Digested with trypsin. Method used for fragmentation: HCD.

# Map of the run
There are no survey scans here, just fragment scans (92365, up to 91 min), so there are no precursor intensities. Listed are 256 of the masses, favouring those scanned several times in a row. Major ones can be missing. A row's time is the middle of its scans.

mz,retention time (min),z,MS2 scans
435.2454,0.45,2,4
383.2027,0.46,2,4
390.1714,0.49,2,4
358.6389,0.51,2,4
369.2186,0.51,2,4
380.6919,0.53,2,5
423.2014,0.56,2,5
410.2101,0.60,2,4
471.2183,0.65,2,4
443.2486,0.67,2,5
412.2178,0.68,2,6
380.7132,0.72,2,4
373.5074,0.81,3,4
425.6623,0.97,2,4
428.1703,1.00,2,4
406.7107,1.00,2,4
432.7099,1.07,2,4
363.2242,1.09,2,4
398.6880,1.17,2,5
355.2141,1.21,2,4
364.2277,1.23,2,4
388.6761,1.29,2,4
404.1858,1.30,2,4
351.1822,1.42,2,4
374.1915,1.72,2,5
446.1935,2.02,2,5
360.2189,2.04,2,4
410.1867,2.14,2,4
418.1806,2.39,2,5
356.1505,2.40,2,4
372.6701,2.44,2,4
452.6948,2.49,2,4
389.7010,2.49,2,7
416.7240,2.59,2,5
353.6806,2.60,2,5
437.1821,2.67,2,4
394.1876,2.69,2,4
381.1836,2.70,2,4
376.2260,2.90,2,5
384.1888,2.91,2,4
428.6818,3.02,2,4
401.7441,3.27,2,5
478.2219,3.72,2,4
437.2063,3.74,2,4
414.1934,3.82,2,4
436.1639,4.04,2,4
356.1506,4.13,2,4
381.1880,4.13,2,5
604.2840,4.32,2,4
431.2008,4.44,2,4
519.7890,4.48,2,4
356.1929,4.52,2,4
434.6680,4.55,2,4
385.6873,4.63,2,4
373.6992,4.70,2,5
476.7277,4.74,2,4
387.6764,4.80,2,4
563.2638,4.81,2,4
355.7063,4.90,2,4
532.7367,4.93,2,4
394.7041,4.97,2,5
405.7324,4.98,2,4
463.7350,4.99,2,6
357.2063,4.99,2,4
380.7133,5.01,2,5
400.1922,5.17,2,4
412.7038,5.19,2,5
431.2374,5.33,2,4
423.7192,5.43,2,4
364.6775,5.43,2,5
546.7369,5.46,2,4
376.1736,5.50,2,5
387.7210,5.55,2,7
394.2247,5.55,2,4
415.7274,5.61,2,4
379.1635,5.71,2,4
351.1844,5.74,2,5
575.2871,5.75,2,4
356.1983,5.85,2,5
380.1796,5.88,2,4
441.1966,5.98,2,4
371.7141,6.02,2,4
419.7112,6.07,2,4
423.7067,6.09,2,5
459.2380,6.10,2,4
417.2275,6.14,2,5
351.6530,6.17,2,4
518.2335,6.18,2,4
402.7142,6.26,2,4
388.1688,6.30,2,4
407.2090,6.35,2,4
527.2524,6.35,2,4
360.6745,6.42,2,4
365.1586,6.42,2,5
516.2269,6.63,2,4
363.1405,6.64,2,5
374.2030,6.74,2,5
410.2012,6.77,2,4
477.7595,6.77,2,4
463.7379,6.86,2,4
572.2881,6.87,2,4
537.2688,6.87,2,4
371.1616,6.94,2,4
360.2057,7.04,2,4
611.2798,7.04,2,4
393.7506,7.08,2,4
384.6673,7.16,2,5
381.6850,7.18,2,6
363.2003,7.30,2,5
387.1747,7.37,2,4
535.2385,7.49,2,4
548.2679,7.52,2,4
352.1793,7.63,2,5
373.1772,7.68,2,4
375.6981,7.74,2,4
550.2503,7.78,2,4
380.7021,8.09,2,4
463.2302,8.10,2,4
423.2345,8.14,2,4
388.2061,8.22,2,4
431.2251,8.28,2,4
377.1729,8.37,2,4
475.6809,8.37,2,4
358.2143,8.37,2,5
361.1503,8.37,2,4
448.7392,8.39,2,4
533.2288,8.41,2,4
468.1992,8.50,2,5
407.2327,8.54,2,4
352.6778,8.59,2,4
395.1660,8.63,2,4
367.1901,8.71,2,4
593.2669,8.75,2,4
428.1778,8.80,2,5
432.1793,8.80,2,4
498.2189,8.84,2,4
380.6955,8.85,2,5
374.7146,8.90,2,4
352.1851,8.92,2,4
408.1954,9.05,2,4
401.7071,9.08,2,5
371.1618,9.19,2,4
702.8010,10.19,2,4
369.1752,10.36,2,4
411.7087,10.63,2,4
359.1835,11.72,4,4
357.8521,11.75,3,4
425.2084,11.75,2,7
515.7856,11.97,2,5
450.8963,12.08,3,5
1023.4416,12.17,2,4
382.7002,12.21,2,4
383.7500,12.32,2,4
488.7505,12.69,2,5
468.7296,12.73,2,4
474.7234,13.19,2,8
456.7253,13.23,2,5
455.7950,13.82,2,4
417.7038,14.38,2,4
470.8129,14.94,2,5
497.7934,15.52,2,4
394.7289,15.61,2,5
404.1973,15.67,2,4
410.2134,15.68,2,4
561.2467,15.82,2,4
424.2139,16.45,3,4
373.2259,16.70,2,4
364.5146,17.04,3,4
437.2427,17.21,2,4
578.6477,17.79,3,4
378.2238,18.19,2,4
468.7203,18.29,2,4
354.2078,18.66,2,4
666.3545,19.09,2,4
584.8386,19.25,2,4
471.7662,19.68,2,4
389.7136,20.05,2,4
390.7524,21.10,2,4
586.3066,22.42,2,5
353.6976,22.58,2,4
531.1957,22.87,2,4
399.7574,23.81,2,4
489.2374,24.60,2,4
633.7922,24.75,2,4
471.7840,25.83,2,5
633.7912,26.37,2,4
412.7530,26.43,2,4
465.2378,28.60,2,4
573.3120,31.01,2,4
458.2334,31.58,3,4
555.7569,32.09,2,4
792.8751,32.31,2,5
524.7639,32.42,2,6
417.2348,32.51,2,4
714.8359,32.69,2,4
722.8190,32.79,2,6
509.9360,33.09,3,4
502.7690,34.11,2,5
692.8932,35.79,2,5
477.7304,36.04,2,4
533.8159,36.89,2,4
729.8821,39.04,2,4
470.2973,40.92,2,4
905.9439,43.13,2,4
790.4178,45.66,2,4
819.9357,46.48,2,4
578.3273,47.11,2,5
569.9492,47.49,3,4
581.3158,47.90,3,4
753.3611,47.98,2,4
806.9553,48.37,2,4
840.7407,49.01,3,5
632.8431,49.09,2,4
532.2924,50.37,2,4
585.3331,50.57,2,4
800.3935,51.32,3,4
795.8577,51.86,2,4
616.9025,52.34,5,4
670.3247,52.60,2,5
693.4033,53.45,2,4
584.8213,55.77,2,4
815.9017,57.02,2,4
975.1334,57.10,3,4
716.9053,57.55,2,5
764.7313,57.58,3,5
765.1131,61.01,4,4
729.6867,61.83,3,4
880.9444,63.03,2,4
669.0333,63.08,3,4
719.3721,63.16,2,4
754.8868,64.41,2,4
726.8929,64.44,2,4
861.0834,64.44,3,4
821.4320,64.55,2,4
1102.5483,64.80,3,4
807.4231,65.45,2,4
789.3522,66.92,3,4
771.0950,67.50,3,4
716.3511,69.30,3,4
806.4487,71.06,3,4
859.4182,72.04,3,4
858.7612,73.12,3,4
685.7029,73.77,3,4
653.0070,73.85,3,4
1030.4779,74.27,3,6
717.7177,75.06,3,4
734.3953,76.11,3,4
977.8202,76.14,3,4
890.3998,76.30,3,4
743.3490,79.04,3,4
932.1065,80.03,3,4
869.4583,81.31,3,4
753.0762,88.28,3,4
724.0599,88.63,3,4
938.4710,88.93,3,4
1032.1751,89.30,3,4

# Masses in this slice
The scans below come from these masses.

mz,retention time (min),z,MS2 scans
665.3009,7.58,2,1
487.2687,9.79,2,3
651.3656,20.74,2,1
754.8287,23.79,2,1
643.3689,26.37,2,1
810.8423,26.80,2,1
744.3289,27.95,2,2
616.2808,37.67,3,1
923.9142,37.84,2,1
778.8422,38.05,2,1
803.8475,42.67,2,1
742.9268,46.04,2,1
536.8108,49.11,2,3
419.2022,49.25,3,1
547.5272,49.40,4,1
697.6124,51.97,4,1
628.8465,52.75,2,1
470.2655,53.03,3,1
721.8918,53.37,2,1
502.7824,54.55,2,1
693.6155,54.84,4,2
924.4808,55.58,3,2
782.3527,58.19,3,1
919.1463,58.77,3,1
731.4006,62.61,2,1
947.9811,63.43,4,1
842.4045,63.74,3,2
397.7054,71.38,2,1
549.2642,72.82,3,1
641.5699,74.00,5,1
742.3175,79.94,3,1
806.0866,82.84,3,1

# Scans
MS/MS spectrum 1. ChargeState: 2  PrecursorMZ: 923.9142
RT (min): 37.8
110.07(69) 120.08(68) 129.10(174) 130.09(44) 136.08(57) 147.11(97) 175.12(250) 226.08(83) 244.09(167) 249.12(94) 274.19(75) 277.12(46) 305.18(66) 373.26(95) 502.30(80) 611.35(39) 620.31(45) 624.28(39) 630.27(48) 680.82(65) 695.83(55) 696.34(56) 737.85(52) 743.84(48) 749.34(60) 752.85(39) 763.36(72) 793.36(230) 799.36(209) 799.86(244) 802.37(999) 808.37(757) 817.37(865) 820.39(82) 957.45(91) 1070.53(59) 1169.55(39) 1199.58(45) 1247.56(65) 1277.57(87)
Assignments: 147.11 (y1), 305.18 (y3), 620.31 (y5), 749.34 (y6), 820.39 (y7), 957.45 (y8), 1070.53 (y9), 1199.58 (y10), 277.12 (b2), 129.10 (y1-H2O), 130.09 (y1-NH3), 802.37 (y7-H2O), 249.12 (a2), 110.07 (immonium H), 120.08 (immonium F)
Plausible peptides:
* EFADNAELHAEWESAK [confident]

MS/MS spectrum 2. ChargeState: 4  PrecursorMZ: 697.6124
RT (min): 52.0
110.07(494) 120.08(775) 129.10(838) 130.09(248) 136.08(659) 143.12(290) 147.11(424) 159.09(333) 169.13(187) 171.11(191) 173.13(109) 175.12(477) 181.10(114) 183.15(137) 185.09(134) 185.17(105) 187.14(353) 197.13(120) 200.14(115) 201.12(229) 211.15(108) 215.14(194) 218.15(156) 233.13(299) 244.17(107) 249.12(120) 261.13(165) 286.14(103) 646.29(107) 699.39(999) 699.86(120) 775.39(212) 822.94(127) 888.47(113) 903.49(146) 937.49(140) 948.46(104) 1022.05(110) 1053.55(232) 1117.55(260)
Assignments: 175.12 (y1), 1117.55 (y9), 822.94 (y14^2), 1022.05 (y18^2), 261.13 (b2), 646.29 (b6), 1053.55 (y9-CH4SO), 197.13 (b2-CH4SO), 233.13 (a2), 286.14 (int(AVD)), 110.07 (immonium H), 136.08 (immonium Y)
Plausible peptides:
* M[Oxidation]ISPSNVAVDIGQTLKPHEYIGM[Oxidation]VR [fairly confident]

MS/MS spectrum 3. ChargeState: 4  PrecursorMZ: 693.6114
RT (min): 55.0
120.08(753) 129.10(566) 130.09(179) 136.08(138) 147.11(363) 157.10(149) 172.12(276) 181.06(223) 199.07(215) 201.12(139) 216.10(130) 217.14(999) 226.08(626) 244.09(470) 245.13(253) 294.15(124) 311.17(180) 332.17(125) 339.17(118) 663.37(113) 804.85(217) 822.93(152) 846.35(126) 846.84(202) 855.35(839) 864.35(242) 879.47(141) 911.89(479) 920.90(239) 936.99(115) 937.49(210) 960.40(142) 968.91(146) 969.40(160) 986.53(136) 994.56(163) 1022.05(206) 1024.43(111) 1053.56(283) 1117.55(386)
Relative to scan 2, this peptide measures about 16.00 Da lighter. Shared peaks include that scan's y9, y14^2 and y18^2.
Assignments: 1117.55 (y9), 822.93 (y14^2), 879.47 (y15^2), 936.99 (y16^2), 986.53 (y17^2), 1022.05 (y18^2), 245.13 (b2), 332.17 (b3), 1053.56 (y9-CH4SO), 217.14 (a2), 136.08 (immonium Y), 937.49 (y16^2+i)
Plausible peptides:
* MISPSNVAVDIGQTLKPHEYIGM[Oxidation]VR [fairly confident]

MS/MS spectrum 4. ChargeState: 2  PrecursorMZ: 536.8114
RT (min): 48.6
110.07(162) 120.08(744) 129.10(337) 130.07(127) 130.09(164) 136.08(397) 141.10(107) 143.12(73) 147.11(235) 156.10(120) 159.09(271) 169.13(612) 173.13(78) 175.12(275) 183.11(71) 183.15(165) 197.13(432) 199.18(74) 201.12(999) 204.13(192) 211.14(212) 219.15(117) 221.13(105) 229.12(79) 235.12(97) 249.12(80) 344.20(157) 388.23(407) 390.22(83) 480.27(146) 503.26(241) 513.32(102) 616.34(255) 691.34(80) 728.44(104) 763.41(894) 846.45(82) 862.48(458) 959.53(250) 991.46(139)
Assignments: 175.12 (y1), 388.23 (y4), 503.26 (y5), 616.34 (y6), 763.41 (y7), 862.48 (y8), 959.53 (y9), 480.27 (y9^2), 211.14 (b2), 183.15 (a2), 169.13 (int(PV-CO)), 197.13 (int(PV)), 201.12 (int(LD-CO)), 229.12 (int(LD)), 344.20 (int(PVF)), 120.08 (immonium F)
Plausible peptides:
* IPVFLDGGVR [fairly confident]
* LPVFLDGGVR [doubtful]

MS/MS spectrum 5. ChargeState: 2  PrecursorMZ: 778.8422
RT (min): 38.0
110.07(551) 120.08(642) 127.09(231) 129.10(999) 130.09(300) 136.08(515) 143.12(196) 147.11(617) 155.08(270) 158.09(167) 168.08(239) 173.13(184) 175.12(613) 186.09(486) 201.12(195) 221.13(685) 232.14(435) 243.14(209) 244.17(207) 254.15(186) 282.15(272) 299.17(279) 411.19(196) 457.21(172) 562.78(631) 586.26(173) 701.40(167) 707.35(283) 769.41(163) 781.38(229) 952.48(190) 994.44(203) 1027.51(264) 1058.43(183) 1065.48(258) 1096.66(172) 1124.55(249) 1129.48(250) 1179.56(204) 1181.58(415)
Assignments: 147.11 (y1), 457.21 (y3), 586.26 (y4), 1129.48 (y9), 186.09 (b2), 299.17 (b3), 129.10 (y1-H2O), 130.09 (y1-NH3), 994.44 (y8-CH4SO), 1065.48 (y9-CH4SO), 168.08 (b2-H2O), 282.15 (b3-NH3), 411.19 (b4-NH3), 158.09 (a2), 136.08 (immonium Y)
Plausible peptides:
* QGLEADDLEEM[Oxidation]YK [confident]

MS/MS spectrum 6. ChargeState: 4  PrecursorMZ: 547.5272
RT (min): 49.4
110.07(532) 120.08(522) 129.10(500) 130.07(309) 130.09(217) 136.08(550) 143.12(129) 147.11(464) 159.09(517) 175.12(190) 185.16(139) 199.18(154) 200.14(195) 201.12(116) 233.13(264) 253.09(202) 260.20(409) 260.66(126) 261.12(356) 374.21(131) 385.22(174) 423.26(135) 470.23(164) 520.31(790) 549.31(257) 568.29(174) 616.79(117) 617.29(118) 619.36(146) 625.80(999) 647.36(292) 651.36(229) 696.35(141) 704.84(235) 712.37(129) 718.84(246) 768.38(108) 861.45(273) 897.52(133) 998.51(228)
Assignments: 147.11 (y1), 260.20 (y2), 423.26 (y3), 520.31 (y4), 260.66 (y4^2), 651.36 (y5), 385.22 (b3), 647.36 (b5), 861.45 (b7), 998.51 (b8), 568.29 (b9^2), 625.80 (b10^2), 718.84 (b11^2), 768.38 (b12^2), 129.10 (y1-H2O), 130.09 (y1-NH3), 616.79 (b10-H2O^2), 617.29 (b10-NH3^2), 619.36 (a5), 233.13 (int(PY-CO)), 253.09 (int(DH)), 261.12 (int(PY)), 374.21 (int(PYL)), 110.07 (immonium H), 136.08 (immonium Y), 159.09 (immonium W)
Plausible peptides:
* DRLYVVDHHDWVMPYLK at M+1 [confident]

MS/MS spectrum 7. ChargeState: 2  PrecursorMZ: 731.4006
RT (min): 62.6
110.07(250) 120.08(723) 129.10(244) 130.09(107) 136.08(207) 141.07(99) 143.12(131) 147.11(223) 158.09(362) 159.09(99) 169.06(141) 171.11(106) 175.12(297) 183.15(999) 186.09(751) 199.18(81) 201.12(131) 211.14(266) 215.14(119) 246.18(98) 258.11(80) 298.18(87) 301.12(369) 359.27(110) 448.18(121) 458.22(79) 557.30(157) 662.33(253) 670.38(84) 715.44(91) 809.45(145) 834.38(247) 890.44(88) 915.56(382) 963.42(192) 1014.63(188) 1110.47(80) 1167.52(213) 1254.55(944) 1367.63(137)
Assignments: 147.11 (y1), 246.18 (y2), 359.27 (y3), 715.44 (y6), 915.56 (y8), 1014.63 (y9), 186.09 (b2), 301.12 (b3), 448.18 (b4), 129.10 (y1-H2O), 130.09 (y1-NH3), 169.06 (b2-NH3), 158.09 (a2), 120.08 (immonium F)
Plausible peptides:
* NADFVSLEQVIVK [confident]

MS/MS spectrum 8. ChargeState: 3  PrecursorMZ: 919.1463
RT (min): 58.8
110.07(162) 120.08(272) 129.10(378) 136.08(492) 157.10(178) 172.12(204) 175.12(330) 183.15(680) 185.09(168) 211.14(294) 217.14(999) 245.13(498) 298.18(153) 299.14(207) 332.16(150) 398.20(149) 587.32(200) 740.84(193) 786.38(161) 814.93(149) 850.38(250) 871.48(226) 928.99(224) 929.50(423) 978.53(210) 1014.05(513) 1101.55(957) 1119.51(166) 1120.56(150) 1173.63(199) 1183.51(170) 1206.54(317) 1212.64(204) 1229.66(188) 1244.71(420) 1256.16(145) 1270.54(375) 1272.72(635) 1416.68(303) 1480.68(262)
Relative to scan 3, this peptide measures about 16.00 Da lighter. The peaks in common include that scan's b2 and b3. Shifted by that mass, divided by the ion's charge: scan 3's y9 to 1101.55, y14^2 to 814.93, y15^2 to 871.48, y16^2 to 928.99, y17^2 to 978.53.
Assignments: 175.12 (y1), 1101.55 (y9), 1229.66 (y10), 814.93 (y14^2), 871.48 (y15^2), 928.99 (y16^2), 978.53 (y17^2), 1014.05 (y18^2), 1212.64 (y22^2), 1256.16 (y23^2), 245.13 (b2), 332.16 (b3), 217.14 (a2), 157.10 (int(SP-CO)), 185.09 (int(SP)), 298.18 (int(ISP)), 299.14 (int(PSN)), 398.20 (int(PSNV)), 110.07 (immonium H), 136.08 (immonium Y), 929.50 (y16^2+i)
Plausible peptides:
* MISPSNVAVDIGQTLKPHEYIGMVR [fairly confident]

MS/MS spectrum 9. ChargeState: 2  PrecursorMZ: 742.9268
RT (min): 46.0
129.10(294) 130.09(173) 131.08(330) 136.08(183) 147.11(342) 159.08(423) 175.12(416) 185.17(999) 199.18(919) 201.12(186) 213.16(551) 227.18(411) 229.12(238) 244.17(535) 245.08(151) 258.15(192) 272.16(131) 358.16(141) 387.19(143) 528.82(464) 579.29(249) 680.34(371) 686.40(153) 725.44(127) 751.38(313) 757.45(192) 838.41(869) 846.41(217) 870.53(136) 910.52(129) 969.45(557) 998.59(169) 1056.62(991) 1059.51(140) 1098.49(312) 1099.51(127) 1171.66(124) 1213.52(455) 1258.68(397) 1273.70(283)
Assignments: 147.11 (y1), 1056.62 (y9), 528.82 (y9^2), 1171.66 (y10), 1258.68 (y11), 227.18 (b2), 129.10 (y1-H2O), 130.09 (y1-NH3), 258.15 (y2-H2O), 199.18 (a2)
Plausible peptides:
* LLSDPAFRPLVEK [fairly confident]

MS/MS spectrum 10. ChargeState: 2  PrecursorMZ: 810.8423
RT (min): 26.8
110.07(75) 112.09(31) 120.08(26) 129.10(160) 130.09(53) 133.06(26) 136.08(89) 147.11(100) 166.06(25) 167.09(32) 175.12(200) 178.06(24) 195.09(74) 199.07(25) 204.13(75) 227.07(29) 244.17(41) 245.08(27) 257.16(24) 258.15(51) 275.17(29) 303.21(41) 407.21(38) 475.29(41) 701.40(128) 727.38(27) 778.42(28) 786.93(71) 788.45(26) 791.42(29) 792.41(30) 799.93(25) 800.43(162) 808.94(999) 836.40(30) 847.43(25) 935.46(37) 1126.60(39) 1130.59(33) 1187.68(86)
Assignments: 147.11 (y1), 275.17 (y2), 475.29 (y4), 847.43 (y7), 245.08 (b2), 129.10 (y1-H2O), 130.09 (y1-NH3), 257.16 (y2-H2O), 258.15 (y2-NH3), 227.07 (b2-H2O)
Plausible peptides:
* EDEGNNDGWETVQK [fairly confident]

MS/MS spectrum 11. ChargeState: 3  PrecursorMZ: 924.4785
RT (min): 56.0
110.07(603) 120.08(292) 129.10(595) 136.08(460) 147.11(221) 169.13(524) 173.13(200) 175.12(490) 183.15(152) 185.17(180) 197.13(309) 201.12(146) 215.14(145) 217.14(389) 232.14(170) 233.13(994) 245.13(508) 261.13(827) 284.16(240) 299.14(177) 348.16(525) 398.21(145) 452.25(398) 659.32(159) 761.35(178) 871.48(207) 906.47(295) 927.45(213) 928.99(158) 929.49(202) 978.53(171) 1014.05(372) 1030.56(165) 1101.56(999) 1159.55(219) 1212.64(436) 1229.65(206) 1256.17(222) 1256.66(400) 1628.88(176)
Against scan 2, this peptide measures about 16.01 Da lighter. The peaks in common include that scan's b2 and y1. Moved by the same mass, divided by the ion's charge: that scan's y9 to 1101.56, y18^2 to 1014.05.
Assignments: 175.12 (y1), 1101.56 (y9), 1229.65 (y10), 1628.88 (y14), 871.48 (y15^2), 928.99 (y16^2), 978.53 (y17^2), 1014.05 (y18^2), 1212.64 (y22^2), 1256.17 (y23^2), 261.13 (b2), 348.16 (b3), 197.13 (b2-CH4SO), 284.16 (b3-CH4SO), 233.13 (a2), 173.13 (int(IS-CO)), 201.12 (int(IS)), 215.14 (int(TL)), 299.14 (int(PSN)), 398.21 (int(PSNV)), 110.07 (immonium H), 136.08 (immonium Y), 929.49 (y16^2+i)
Plausible peptides:
* M[Oxidation]ISPSNVAVDIGQTLKPHEYIGMVR [fairly confident]

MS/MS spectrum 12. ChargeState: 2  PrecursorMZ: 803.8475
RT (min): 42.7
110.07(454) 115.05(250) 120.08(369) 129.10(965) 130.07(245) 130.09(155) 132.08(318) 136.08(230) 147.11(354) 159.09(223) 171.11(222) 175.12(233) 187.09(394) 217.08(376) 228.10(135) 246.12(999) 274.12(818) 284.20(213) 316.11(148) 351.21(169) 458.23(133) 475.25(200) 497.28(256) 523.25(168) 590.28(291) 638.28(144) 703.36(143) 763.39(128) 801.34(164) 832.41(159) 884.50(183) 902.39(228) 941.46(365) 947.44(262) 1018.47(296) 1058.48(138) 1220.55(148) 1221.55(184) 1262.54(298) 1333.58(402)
Assignments: 147.11 (y1), 475.25 (y4), 590.28 (y5), 703.36 (y6), 832.41 (y7), 947.44 (y8), 1018.47 (y9), 1262.54 (y11), 1333.58 (y12), 274.12 (b2), 129.10 (y1-H2O), 130.09 (y1-NH3), 458.23 (y4-NH3), 246.12 (a2), 316.11 (int(ADE)), 159.09 (immonium W)
Plausible peptides:
* SWADEADEIDQAEK [confident]

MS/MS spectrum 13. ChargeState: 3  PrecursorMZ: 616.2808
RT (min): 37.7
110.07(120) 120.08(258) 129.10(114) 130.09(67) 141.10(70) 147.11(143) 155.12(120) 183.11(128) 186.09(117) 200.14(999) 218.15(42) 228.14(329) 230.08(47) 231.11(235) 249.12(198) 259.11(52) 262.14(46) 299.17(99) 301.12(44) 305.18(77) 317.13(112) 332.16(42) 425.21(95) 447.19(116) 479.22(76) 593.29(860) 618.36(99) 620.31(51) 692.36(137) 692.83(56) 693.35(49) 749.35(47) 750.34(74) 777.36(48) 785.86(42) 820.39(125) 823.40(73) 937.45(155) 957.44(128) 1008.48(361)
Same neutral mass as scan 1, in a different charge state and at about the same time. Shared peaks include scan 1's y1, y3, y5, y6, y7 and y8.
Assignments: 147.11 (y1), 218.15 (y2), 305.18 (y3), 620.31 (y5), 749.35 (y6), 820.39 (y7), 957.44 (y8), 479.22 (y8^2), 692.83 (y12^2), 750.34 (y13^2), 785.86 (y14^2), 129.10 (y1-H2O), 130.09 (y1-NH3), 200.14 (y2-H2O), 777.36 (y14-NH3^2), 259.11 (b2-H2O), 249.12 (a2), 301.12 (int(ADN)), 110.07 (immonium H), 120.08 (immonium F)
Plausible peptides:
* EFADNAELHAEWESAK [confident]

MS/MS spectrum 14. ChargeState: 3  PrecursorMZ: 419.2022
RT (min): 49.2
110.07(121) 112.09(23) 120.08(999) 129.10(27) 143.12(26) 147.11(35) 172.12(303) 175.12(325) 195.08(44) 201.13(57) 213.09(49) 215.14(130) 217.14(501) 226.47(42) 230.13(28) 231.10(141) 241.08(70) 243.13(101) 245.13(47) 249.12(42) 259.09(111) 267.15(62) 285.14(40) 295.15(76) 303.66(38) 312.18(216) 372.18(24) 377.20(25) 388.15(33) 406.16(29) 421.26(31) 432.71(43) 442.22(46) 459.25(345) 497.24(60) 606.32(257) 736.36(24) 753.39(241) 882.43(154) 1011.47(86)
Assignments: 175.12 (y1), 312.18 (y2), 459.25 (y3), 230.13 (y3^2), 606.32 (y4), 303.66 (y4^2), 753.39 (y5), 377.20 (y5^2), 882.43 (y6), 1011.47 (y7), 245.13 (b2), 295.15 (y2-NH3), 442.22 (y3-NH3), 736.36 (y5-NH3), 432.71 (y6-H2O^2), 497.24 (y7-H2O^2), 217.14 (a2), 215.14 (int(IE-CO)), 231.10 (int(EE-CO)), 241.08 (int(EE-H2O)), 243.13 (int(IE)), 259.09 (int(EE)), 285.14 (int(FH)), 372.18 (int(IEE)), 388.15 (int(EEF-H2O)), 406.16 (int(EEF)), 110.07 (immonium H), 112.09 (immonium R-NH3), 120.08 (immonium F)
Plausible peptides:
* MIEEFFFHR [confident]

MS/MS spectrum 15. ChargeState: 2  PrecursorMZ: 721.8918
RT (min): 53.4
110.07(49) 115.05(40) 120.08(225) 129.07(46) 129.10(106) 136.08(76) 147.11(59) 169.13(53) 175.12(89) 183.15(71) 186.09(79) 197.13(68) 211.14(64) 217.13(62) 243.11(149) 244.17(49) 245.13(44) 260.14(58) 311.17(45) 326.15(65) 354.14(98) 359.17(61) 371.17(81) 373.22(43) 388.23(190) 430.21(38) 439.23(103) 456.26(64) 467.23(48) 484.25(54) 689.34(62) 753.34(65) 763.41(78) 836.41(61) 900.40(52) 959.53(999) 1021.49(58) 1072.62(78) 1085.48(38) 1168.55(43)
Relative to scan 4, this peptide measures about 370.16 Da heavier. Recurring here: that scan's y1, y4, y7 and y9.
Assignments: 175.12 (y1), 388.23 (y4), 763.41 (y7), 959.53 (y9), 1072.62 (y10), 129.07 (b2), 186.09 (b3), 243.11 (b4), 371.17 (b5), 484.25 (b6), 354.14 (b5-NH3), 467.23 (b6-NH3), 456.26 (a6), 115.05 (int(GG)), 169.13 (int(PV-CO)), 183.15 (int(IP-CO)), 197.13 (int(PV)), 211.14 (int(IP)), 120.08 (immonium F)
Plausible peptides:
* GAGGQIPVFLDGGVR [confident]

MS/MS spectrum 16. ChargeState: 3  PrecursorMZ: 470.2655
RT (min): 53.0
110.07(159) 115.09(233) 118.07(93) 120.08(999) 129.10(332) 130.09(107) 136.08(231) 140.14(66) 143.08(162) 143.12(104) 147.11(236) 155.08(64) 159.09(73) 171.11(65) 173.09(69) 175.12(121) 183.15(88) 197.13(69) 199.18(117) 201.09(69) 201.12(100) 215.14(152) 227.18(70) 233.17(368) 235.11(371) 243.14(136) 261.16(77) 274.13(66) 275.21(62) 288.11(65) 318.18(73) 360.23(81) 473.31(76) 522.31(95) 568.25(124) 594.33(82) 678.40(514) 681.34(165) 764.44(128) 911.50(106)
Assignments: 147.11 (y1), 275.21 (y2), 594.33 (y5), 764.44 (y7), 911.50 (y8), 143.08 (b2), 129.10 (y1-H2O), 130.09 (y1-NH3), 115.09 (a2), 318.18 (int(LFG)), 120.08 (immonium F)
Plausible peptides:
* AAEILFGLGFDKK [confident]

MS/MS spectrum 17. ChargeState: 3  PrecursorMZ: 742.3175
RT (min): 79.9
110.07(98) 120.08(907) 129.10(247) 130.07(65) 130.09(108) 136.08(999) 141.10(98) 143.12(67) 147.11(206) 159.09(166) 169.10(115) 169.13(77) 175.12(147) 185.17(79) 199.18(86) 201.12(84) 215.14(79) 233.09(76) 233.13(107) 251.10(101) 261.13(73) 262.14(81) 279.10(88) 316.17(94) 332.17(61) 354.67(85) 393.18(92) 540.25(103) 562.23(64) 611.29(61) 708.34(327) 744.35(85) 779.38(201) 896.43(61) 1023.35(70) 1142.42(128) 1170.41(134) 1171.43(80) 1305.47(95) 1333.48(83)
Assignments: 147.11 (y1), 262.14 (y2), 393.18 (y3), 540.25 (y4), 611.29 (y5), 708.34 (y6), 354.67 (y6^2), 779.38 (y7), 279.10 (b2), 1023.35 (b9), 1170.41 (b10), 1333.48 (b11), 129.10 (y1-H2O), 130.09 (y1-NH3), 251.10 (a2), 1142.42 (a10), 141.10 (int(AP-CO)), 169.10 (int(AP)), 316.17 (int(PAF)), 120.08 (immonium F), 136.08 (immonium Y)
Plausible peptides:
* YDFDNTMGGFYIAPAFMDK, carrying a sodium ion in place of a proton (+21.982 Da) at an undetermined site [fairly confident]

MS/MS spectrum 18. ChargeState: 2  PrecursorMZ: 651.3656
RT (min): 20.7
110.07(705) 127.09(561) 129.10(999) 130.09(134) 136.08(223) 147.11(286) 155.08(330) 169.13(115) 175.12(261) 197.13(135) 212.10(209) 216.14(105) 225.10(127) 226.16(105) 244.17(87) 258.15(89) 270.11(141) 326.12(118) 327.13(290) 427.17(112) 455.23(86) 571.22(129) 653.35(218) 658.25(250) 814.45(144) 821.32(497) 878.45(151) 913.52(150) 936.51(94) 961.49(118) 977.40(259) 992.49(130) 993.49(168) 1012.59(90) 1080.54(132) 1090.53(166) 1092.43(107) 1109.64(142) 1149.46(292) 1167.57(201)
Assignments: 175.12 (y1), 878.45 (y8), 226.16 (b2), 814.45 (y8-CH4SO), 1109.64 (y11-CH4SO)
Plausible peptides:
* KPVVAGDTLVM[Oxidation]R [fairly confident]

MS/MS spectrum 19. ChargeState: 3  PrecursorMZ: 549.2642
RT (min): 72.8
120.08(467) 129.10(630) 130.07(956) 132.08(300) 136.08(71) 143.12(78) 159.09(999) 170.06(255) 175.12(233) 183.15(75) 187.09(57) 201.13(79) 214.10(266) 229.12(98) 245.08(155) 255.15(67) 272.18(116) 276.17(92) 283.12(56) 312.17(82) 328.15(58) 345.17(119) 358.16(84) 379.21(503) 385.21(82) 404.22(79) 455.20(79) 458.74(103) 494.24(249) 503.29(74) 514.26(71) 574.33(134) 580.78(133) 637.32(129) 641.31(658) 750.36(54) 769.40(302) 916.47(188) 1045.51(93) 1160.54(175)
Assignments: 175.12 (y1), 379.21 (y3), 494.24 (y4), 641.31 (y5), 769.40 (y6), 385.21 (y6^2), 916.47 (y7), 458.74 (y7^2), 1045.51 (y8), 1160.54 (y9), 580.78 (y9^2), 637.32 (y10^2), 514.26 (y8-H2O^2), 345.17 (a2), 201.13 (int(LD-CO)), 229.12 (int(LD)), 245.08 (int(DE)), 276.17 (int(FK)), 358.16 (int(LDE)), 120.08 (immonium F), 159.09 (immonium W)
Plausible peptides:
* WWLDEFKFDGFR [confident]

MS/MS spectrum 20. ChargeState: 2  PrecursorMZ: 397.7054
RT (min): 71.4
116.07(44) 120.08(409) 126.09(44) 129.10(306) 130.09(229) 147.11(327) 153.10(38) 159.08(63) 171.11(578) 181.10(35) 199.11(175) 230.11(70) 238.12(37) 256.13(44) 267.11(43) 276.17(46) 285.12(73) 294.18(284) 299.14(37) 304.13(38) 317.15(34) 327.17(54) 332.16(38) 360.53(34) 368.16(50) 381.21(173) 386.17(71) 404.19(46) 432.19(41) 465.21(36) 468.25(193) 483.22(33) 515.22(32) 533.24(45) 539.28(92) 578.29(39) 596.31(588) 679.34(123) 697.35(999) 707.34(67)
Assignments: 147.11 (y1), 294.18 (y2), 381.21 (y3), 468.25 (y4), 539.28 (y5), 596.31 (y6), 697.35 (y7), 199.11 (b2), 256.13 (b3), 327.17 (b4), 129.10 (y1-H2O), 130.09 (y1-NH3), 276.17 (y2-H2O), 578.29 (y6-H2O), 679.34 (y7-H2O), 181.10 (b2-H2O), 238.12 (b3-H2O), 483.22 (b6-H2O), 171.11 (a2), 159.08 (int(TG)), 230.11 (int(TGA)), 317.15 (int(TGAS)), 120.08 (immonium F)
Plausible peptides:
* PTGASSFK [confident]

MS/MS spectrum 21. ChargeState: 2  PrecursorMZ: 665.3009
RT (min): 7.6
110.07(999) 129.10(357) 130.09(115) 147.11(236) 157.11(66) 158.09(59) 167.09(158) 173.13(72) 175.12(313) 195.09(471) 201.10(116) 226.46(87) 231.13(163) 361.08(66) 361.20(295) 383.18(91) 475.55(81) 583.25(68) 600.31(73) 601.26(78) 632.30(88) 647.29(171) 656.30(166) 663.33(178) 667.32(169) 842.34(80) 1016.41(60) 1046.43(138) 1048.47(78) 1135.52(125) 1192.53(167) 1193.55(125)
Assignments: 147.11 (y1), 1048.47 (y11), 1135.52 (y12), 1192.53 (y13), 195.09 (b2), 842.34 (b10), 1046.43 (b12), 129.10 (y1-H2O), 130.09 (y1-NH3), 583.25 (b13-H2O^2), 167.09 (a2), 656.30 (p-H2O^2), 110.07 (immonium H)
Plausible peptides:
* HGSGSGQSSGFGHK [fairly confident]

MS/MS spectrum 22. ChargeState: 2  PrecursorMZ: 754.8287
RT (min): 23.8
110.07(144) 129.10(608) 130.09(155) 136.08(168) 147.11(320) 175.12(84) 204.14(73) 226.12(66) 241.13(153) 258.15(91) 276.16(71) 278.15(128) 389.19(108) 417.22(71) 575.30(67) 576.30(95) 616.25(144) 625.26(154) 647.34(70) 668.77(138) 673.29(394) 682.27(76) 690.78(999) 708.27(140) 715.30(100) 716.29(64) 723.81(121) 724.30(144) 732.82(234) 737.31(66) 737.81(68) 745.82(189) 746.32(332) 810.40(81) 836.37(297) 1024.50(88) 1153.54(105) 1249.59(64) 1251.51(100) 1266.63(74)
Assignments: 147.11 (y1), 278.15 (y2), 836.37 (y6), 1251.51 (y10), 673.29 (b6), 616.25 (b10^2), 129.10 (y1-H2O), 130.09 (y1-NH3), 241.13 (b2-NH3), 745.82 (p-H2O^2), 746.32 (p-NH3^2), 136.08 (immonium Y)
Plausible peptides:
* TREGNDLYMEMK, carrying a sodium ion in place of a proton (+21.982 Da) at an undetermined site [tentative]

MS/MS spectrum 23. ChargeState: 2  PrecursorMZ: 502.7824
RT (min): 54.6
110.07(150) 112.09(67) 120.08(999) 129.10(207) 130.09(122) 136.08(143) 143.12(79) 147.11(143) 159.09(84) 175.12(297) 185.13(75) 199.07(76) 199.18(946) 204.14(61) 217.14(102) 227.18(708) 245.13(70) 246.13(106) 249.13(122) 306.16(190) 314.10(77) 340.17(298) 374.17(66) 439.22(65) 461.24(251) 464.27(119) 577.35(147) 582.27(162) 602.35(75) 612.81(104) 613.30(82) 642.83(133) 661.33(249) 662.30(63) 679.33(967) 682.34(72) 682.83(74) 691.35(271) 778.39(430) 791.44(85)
Assignments: 175.12 (y1), 306.16 (y2), 582.27 (y4), 679.33 (y5), 340.17 (y5^2), 778.39 (y6), 227.18 (b2), 662.30 (y5-NH3), 199.18 (a2), 217.14 (int(PF-CO)), 245.13 (int(PF)), 374.17 (int(PFE)), 112.09 (immonium R-NH3), 120.08 (immonium F)
Plausible peptides:
* LIVPFEMR [confident]

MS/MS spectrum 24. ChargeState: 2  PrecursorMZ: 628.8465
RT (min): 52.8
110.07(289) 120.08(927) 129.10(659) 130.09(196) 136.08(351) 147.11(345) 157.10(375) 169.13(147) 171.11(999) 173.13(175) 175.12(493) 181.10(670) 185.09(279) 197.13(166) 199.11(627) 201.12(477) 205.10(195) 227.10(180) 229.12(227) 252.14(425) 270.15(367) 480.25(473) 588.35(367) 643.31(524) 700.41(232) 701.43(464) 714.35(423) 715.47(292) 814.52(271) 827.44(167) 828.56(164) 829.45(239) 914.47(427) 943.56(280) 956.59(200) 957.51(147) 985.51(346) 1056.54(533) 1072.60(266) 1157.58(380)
Assignments: 175.12 (y1), 588.35 (y5), 701.43 (y6), 814.52 (y7), 943.56 (y8), 1072.60 (y9), 185.09 (b2), 157.10 (a2)
Plausible peptides:
* SPEELLTALQR [confident]

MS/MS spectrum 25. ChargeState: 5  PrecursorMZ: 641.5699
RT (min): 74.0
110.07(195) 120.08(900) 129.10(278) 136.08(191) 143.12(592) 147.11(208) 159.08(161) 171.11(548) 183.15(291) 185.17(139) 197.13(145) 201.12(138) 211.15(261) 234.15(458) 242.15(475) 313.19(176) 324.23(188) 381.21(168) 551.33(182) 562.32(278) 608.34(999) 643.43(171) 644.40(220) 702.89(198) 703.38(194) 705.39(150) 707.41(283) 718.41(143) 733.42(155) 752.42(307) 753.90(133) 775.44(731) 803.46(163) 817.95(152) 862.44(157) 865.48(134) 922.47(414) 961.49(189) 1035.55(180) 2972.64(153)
Assignments: 147.11 (y1), 234.15 (y2), 381.21 (y3), 551.33 (y5), 608.34 (y6), 707.41 (y7), 865.48 (y9), 702.89 (b13^2), 752.42 (b14^2), 129.10 (y1-H2O), 110.07 (immonium H), 120.08 (immonium F)
Plausible peptides:
* LREGATLAEVVHQVKPDVLLGLSAVGGLFSK [fairly confident]

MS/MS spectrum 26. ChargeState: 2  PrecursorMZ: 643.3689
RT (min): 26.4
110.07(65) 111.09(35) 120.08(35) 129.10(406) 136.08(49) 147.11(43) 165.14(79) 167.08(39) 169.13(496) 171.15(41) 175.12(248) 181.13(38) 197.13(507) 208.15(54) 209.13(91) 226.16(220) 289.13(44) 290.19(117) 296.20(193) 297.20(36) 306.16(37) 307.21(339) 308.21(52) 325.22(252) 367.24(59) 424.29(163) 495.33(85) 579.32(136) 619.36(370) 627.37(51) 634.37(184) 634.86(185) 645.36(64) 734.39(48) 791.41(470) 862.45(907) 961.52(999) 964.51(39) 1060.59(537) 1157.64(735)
Relative to scan 18, this peptide measures about 15.99 Da lighter. Recurring here: that scan's b2 and y1. Moved by the same mass: scan 18's y8 to 862.45.
Assignments: 175.12 (y1), 306.16 (y2), 619.36 (y5), 734.39 (y6), 791.41 (y7), 862.45 (y8), 961.52 (y9), 1060.59 (y10), 1157.64 (y11), 579.32 (y11^2), 226.16 (b2), 325.22 (b3), 424.29 (b4), 495.33 (b5), 289.13 (y2-NH3), 208.15 (b2-H2O), 209.13 (b2-NH3), 307.21 (b3-H2O), 634.37 (p-H2O^2), 169.13 (int(PV-CO)), 197.13 (int(PV)), 296.20 (int(PVV)), 367.24 (int(PVVA)), 634.86 (p-H2O^2+i)
Plausible peptides:
* KPVVAGDTLVMR [confident]

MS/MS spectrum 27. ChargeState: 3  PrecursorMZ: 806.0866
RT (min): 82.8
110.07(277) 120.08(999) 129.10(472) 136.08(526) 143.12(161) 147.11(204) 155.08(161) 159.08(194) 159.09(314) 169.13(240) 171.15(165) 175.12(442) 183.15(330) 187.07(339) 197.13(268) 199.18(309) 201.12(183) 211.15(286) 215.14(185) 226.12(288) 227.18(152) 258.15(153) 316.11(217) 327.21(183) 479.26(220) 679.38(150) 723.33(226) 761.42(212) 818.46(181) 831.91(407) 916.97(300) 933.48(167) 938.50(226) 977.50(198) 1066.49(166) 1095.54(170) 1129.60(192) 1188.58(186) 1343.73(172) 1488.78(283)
Assignments: 175.12 (y1), 818.46 (y7), 933.48 (y8), 1129.60 (y10), 831.91 (y15^2), 916.97 (y17^2), 1095.54 (y20^2), 227.18 (b2), 1188.58 (b11), 199.18 (a2), 120.08 (immonium F)
Plausible peptides:
* LLDELGIPAEDVPVDQFTPLGR with a sodium ion in place of a proton (+21.982 Da) (unlocalised) [tentative]

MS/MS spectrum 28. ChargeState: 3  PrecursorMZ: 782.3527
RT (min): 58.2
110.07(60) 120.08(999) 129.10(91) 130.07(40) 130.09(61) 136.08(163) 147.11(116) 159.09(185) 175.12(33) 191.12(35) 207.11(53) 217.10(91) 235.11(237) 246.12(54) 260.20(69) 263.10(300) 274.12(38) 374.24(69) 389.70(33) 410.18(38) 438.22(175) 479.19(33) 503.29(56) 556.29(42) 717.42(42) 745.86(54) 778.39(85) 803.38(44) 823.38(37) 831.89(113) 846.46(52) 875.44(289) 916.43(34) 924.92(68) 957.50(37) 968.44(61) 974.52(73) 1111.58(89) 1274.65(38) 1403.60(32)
Assignments: 147.11 (y1), 260.20 (y2), 374.24 (y3), 503.29 (y4), 717.42 (y6), 846.46 (y7), 974.52 (y8), 1111.58 (y9), 556.29 (y9^2), 1274.65 (y10), 745.86 (y12^2), 803.38 (y13^2), 831.89 (y14^2), 924.92 (y15^2), 968.44 (y16^2), 263.10 (b2), 410.18 (b3), 129.10 (y1-H2O), 130.09 (y1-NH3), 957.50 (y8-NH3), 479.19 (b4-H2O), 235.11 (a2), 246.12 (int(SW-CO)), 274.12 (int(SW)), 110.07 (immonium H), 120.08 (immonium F), 136.08 (immonium Y), 159.09 (immonium W)
Plausible peptides:
* FDFSWGDSEYHQETLENLK [confident]

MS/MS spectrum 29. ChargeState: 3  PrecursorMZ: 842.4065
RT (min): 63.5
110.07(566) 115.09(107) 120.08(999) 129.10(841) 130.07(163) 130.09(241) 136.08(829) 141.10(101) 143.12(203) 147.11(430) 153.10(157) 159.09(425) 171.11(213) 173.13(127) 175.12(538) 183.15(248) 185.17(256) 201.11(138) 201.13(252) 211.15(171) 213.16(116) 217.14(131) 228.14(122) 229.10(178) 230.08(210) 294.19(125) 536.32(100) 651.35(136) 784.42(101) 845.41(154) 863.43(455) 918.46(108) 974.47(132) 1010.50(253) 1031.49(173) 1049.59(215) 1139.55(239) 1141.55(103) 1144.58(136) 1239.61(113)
Assignments: 175.12 (y1), 536.32 (y4), 651.35 (y5), 863.43 (y7), 1010.50 (y8), 1139.55 (y9), 845.41 (b7), 974.47 (b8), 1031.49 (b9), 120.08 (immonium F)
Plausible peptides:
* SRPLFEDEGPSAVEFPDDFTIR at M+1 [fairly confident]

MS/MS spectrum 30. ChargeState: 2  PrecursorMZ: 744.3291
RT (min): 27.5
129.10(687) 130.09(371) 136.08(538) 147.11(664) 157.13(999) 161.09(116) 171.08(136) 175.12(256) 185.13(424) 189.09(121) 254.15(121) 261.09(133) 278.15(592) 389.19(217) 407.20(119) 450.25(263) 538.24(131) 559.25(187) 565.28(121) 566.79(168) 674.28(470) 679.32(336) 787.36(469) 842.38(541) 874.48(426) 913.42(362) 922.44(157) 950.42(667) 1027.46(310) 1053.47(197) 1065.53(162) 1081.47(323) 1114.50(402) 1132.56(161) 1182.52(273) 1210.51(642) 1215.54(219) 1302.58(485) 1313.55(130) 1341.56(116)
Assignments: 147.11 (y1), 278.15 (y2), 407.20 (y3), 538.24 (y4), 559.25 (b5), 674.28 (b6), 787.36 (b7), 950.42 (b8), 1081.47 (b9), 1210.51 (b10), 1341.56 (b11), 129.10 (y1-H2O), 130.09 (y1-NH3), 389.19 (y3-H2O), 922.44 (a8), 1053.47 (a9), 1182.52 (a10), 1313.55 (a11), 261.09 (int(ME)), 136.08 (immonium Y)
Plausible peptides:
* TREGN[Deamidated]DLYMEMK [fairly confident]

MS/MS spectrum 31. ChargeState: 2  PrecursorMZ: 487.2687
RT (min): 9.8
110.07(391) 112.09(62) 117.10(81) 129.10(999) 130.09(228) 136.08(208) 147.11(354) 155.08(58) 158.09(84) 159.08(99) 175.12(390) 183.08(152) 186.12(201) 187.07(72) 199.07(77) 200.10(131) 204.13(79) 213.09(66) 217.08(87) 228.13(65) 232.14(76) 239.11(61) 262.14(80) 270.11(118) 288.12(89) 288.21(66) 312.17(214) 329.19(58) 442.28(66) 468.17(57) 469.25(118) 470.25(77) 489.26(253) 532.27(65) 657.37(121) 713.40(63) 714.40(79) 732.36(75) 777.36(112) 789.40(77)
Assignments: no assignments
Plausible peptides: no confident match

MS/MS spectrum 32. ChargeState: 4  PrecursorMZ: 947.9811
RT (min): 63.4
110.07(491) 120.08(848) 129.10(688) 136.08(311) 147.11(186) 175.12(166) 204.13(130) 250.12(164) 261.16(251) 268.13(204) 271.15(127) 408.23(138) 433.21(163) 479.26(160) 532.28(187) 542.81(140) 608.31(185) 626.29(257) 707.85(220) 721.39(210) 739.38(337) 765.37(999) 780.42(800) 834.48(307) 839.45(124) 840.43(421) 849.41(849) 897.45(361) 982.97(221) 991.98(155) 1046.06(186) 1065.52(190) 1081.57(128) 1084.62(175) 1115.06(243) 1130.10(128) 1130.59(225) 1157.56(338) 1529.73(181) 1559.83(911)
Assignments: 147.11 (y1), 204.13 (y2), 261.16 (y3), 408.23 (y4), 479.26 (y5), 608.31 (y6), 721.39 (y7), 834.48 (y8), 1084.62 (y10), 542.81 (y10^2), 1559.83 (y15), 780.42 (y15^2), 1046.06 (y20^2), 1081.57 (y21^2), 1130.10 (y22^2), 271.15 (b2), 626.29 (b5), 739.38 (b6), 840.43 (b7), 897.45 (b8), 1157.56 (b10), 707.85 (b12^2), 1529.73 (b13), 765.37 (b13^2), 849.41 (b15^2), 991.98 (b18^2), 1065.52 (b19^2), 1115.06 (b20^2), 129.10 (y1-H2O), 982.97 (b18-H2O^2), 433.21 (int(PTSF)), 532.28 (int(PTSFV)), 110.07 (immonium H), 120.08 (immonium F), 136.08 (immonium Y)
Plausible peptides:
* RNPEEITGPYKEDPAPTSFVPGASYHLLIEAFGGK at M+1 [confident]

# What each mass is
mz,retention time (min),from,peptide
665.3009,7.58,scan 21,HGSGSGQSSGFGHK
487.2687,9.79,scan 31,unknown
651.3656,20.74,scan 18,KPVVAGDTLVM[Oxidation]R
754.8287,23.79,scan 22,"TREGNDLYMEMK and a sodium ion in place of a proton (+21.982 Da), position not fixed by the fragments (only a guess)"
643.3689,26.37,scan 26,KPVVAGDTLVMR
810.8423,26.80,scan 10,EDEGNNDGWETVQK
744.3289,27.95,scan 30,TREGN[Deamidated]DLYMEMK
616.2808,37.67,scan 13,EFADNAELHAEWESAK
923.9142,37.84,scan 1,EFADNAELHAEWESAK
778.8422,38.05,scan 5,QGLEADDLEEM[Oxidation]YK
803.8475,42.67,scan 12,SWADEADEIDQAEK
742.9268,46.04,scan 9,LLSDPAFRPLVEK
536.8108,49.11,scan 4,IPVFLDGGVR
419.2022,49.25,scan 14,MIEEFFFHR
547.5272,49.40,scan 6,DRLYVVDHHDWVMPYLK at M+1
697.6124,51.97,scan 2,M[Oxidation]ISPSNVAVDIGQTLKPHEYIGM[Oxidation]VR
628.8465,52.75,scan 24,SPEELLTALQR
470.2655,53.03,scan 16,AAEILFGLGFDKK
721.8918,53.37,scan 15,GAGGQIPVFLDGGVR
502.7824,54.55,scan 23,LIVPFEMR
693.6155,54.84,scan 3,MISPSNVAVDIGQTLKPHEYIGM[Oxidation]VR
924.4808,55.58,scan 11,M[Oxidation]ISPSNVAVDIGQTLKPHEYIGMVR
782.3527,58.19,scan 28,FDFSWGDSEYHQETLENLK
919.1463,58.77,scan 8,MISPSNVAVDIGQTLKPHEYIGMVR
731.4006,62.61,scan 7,NADFVSLEQVIVK
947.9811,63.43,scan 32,RNPEEITGPYKEDPAPTSFVPGASYHLLIEAFGGK at M+1
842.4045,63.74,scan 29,SRPLFEDEGPSAVEFPDDFTIR at M+1
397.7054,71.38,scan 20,PTGASSFK
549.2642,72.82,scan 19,WWLDEFKFDGFR
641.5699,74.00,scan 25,LREGATLAEVVHQVKPDVLLGLSAVGGLFSK
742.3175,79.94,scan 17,YDFDNTMGGFYIAPAFMDK with a sodium ion in place of a proton (+21.982 Da) (unlocalised)
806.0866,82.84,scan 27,"LLDELGIPAEDVPVDQFTPLGR and a sodium ion in place of a proton (+21.982 Da), position not fixed by the fragments (only a guess)"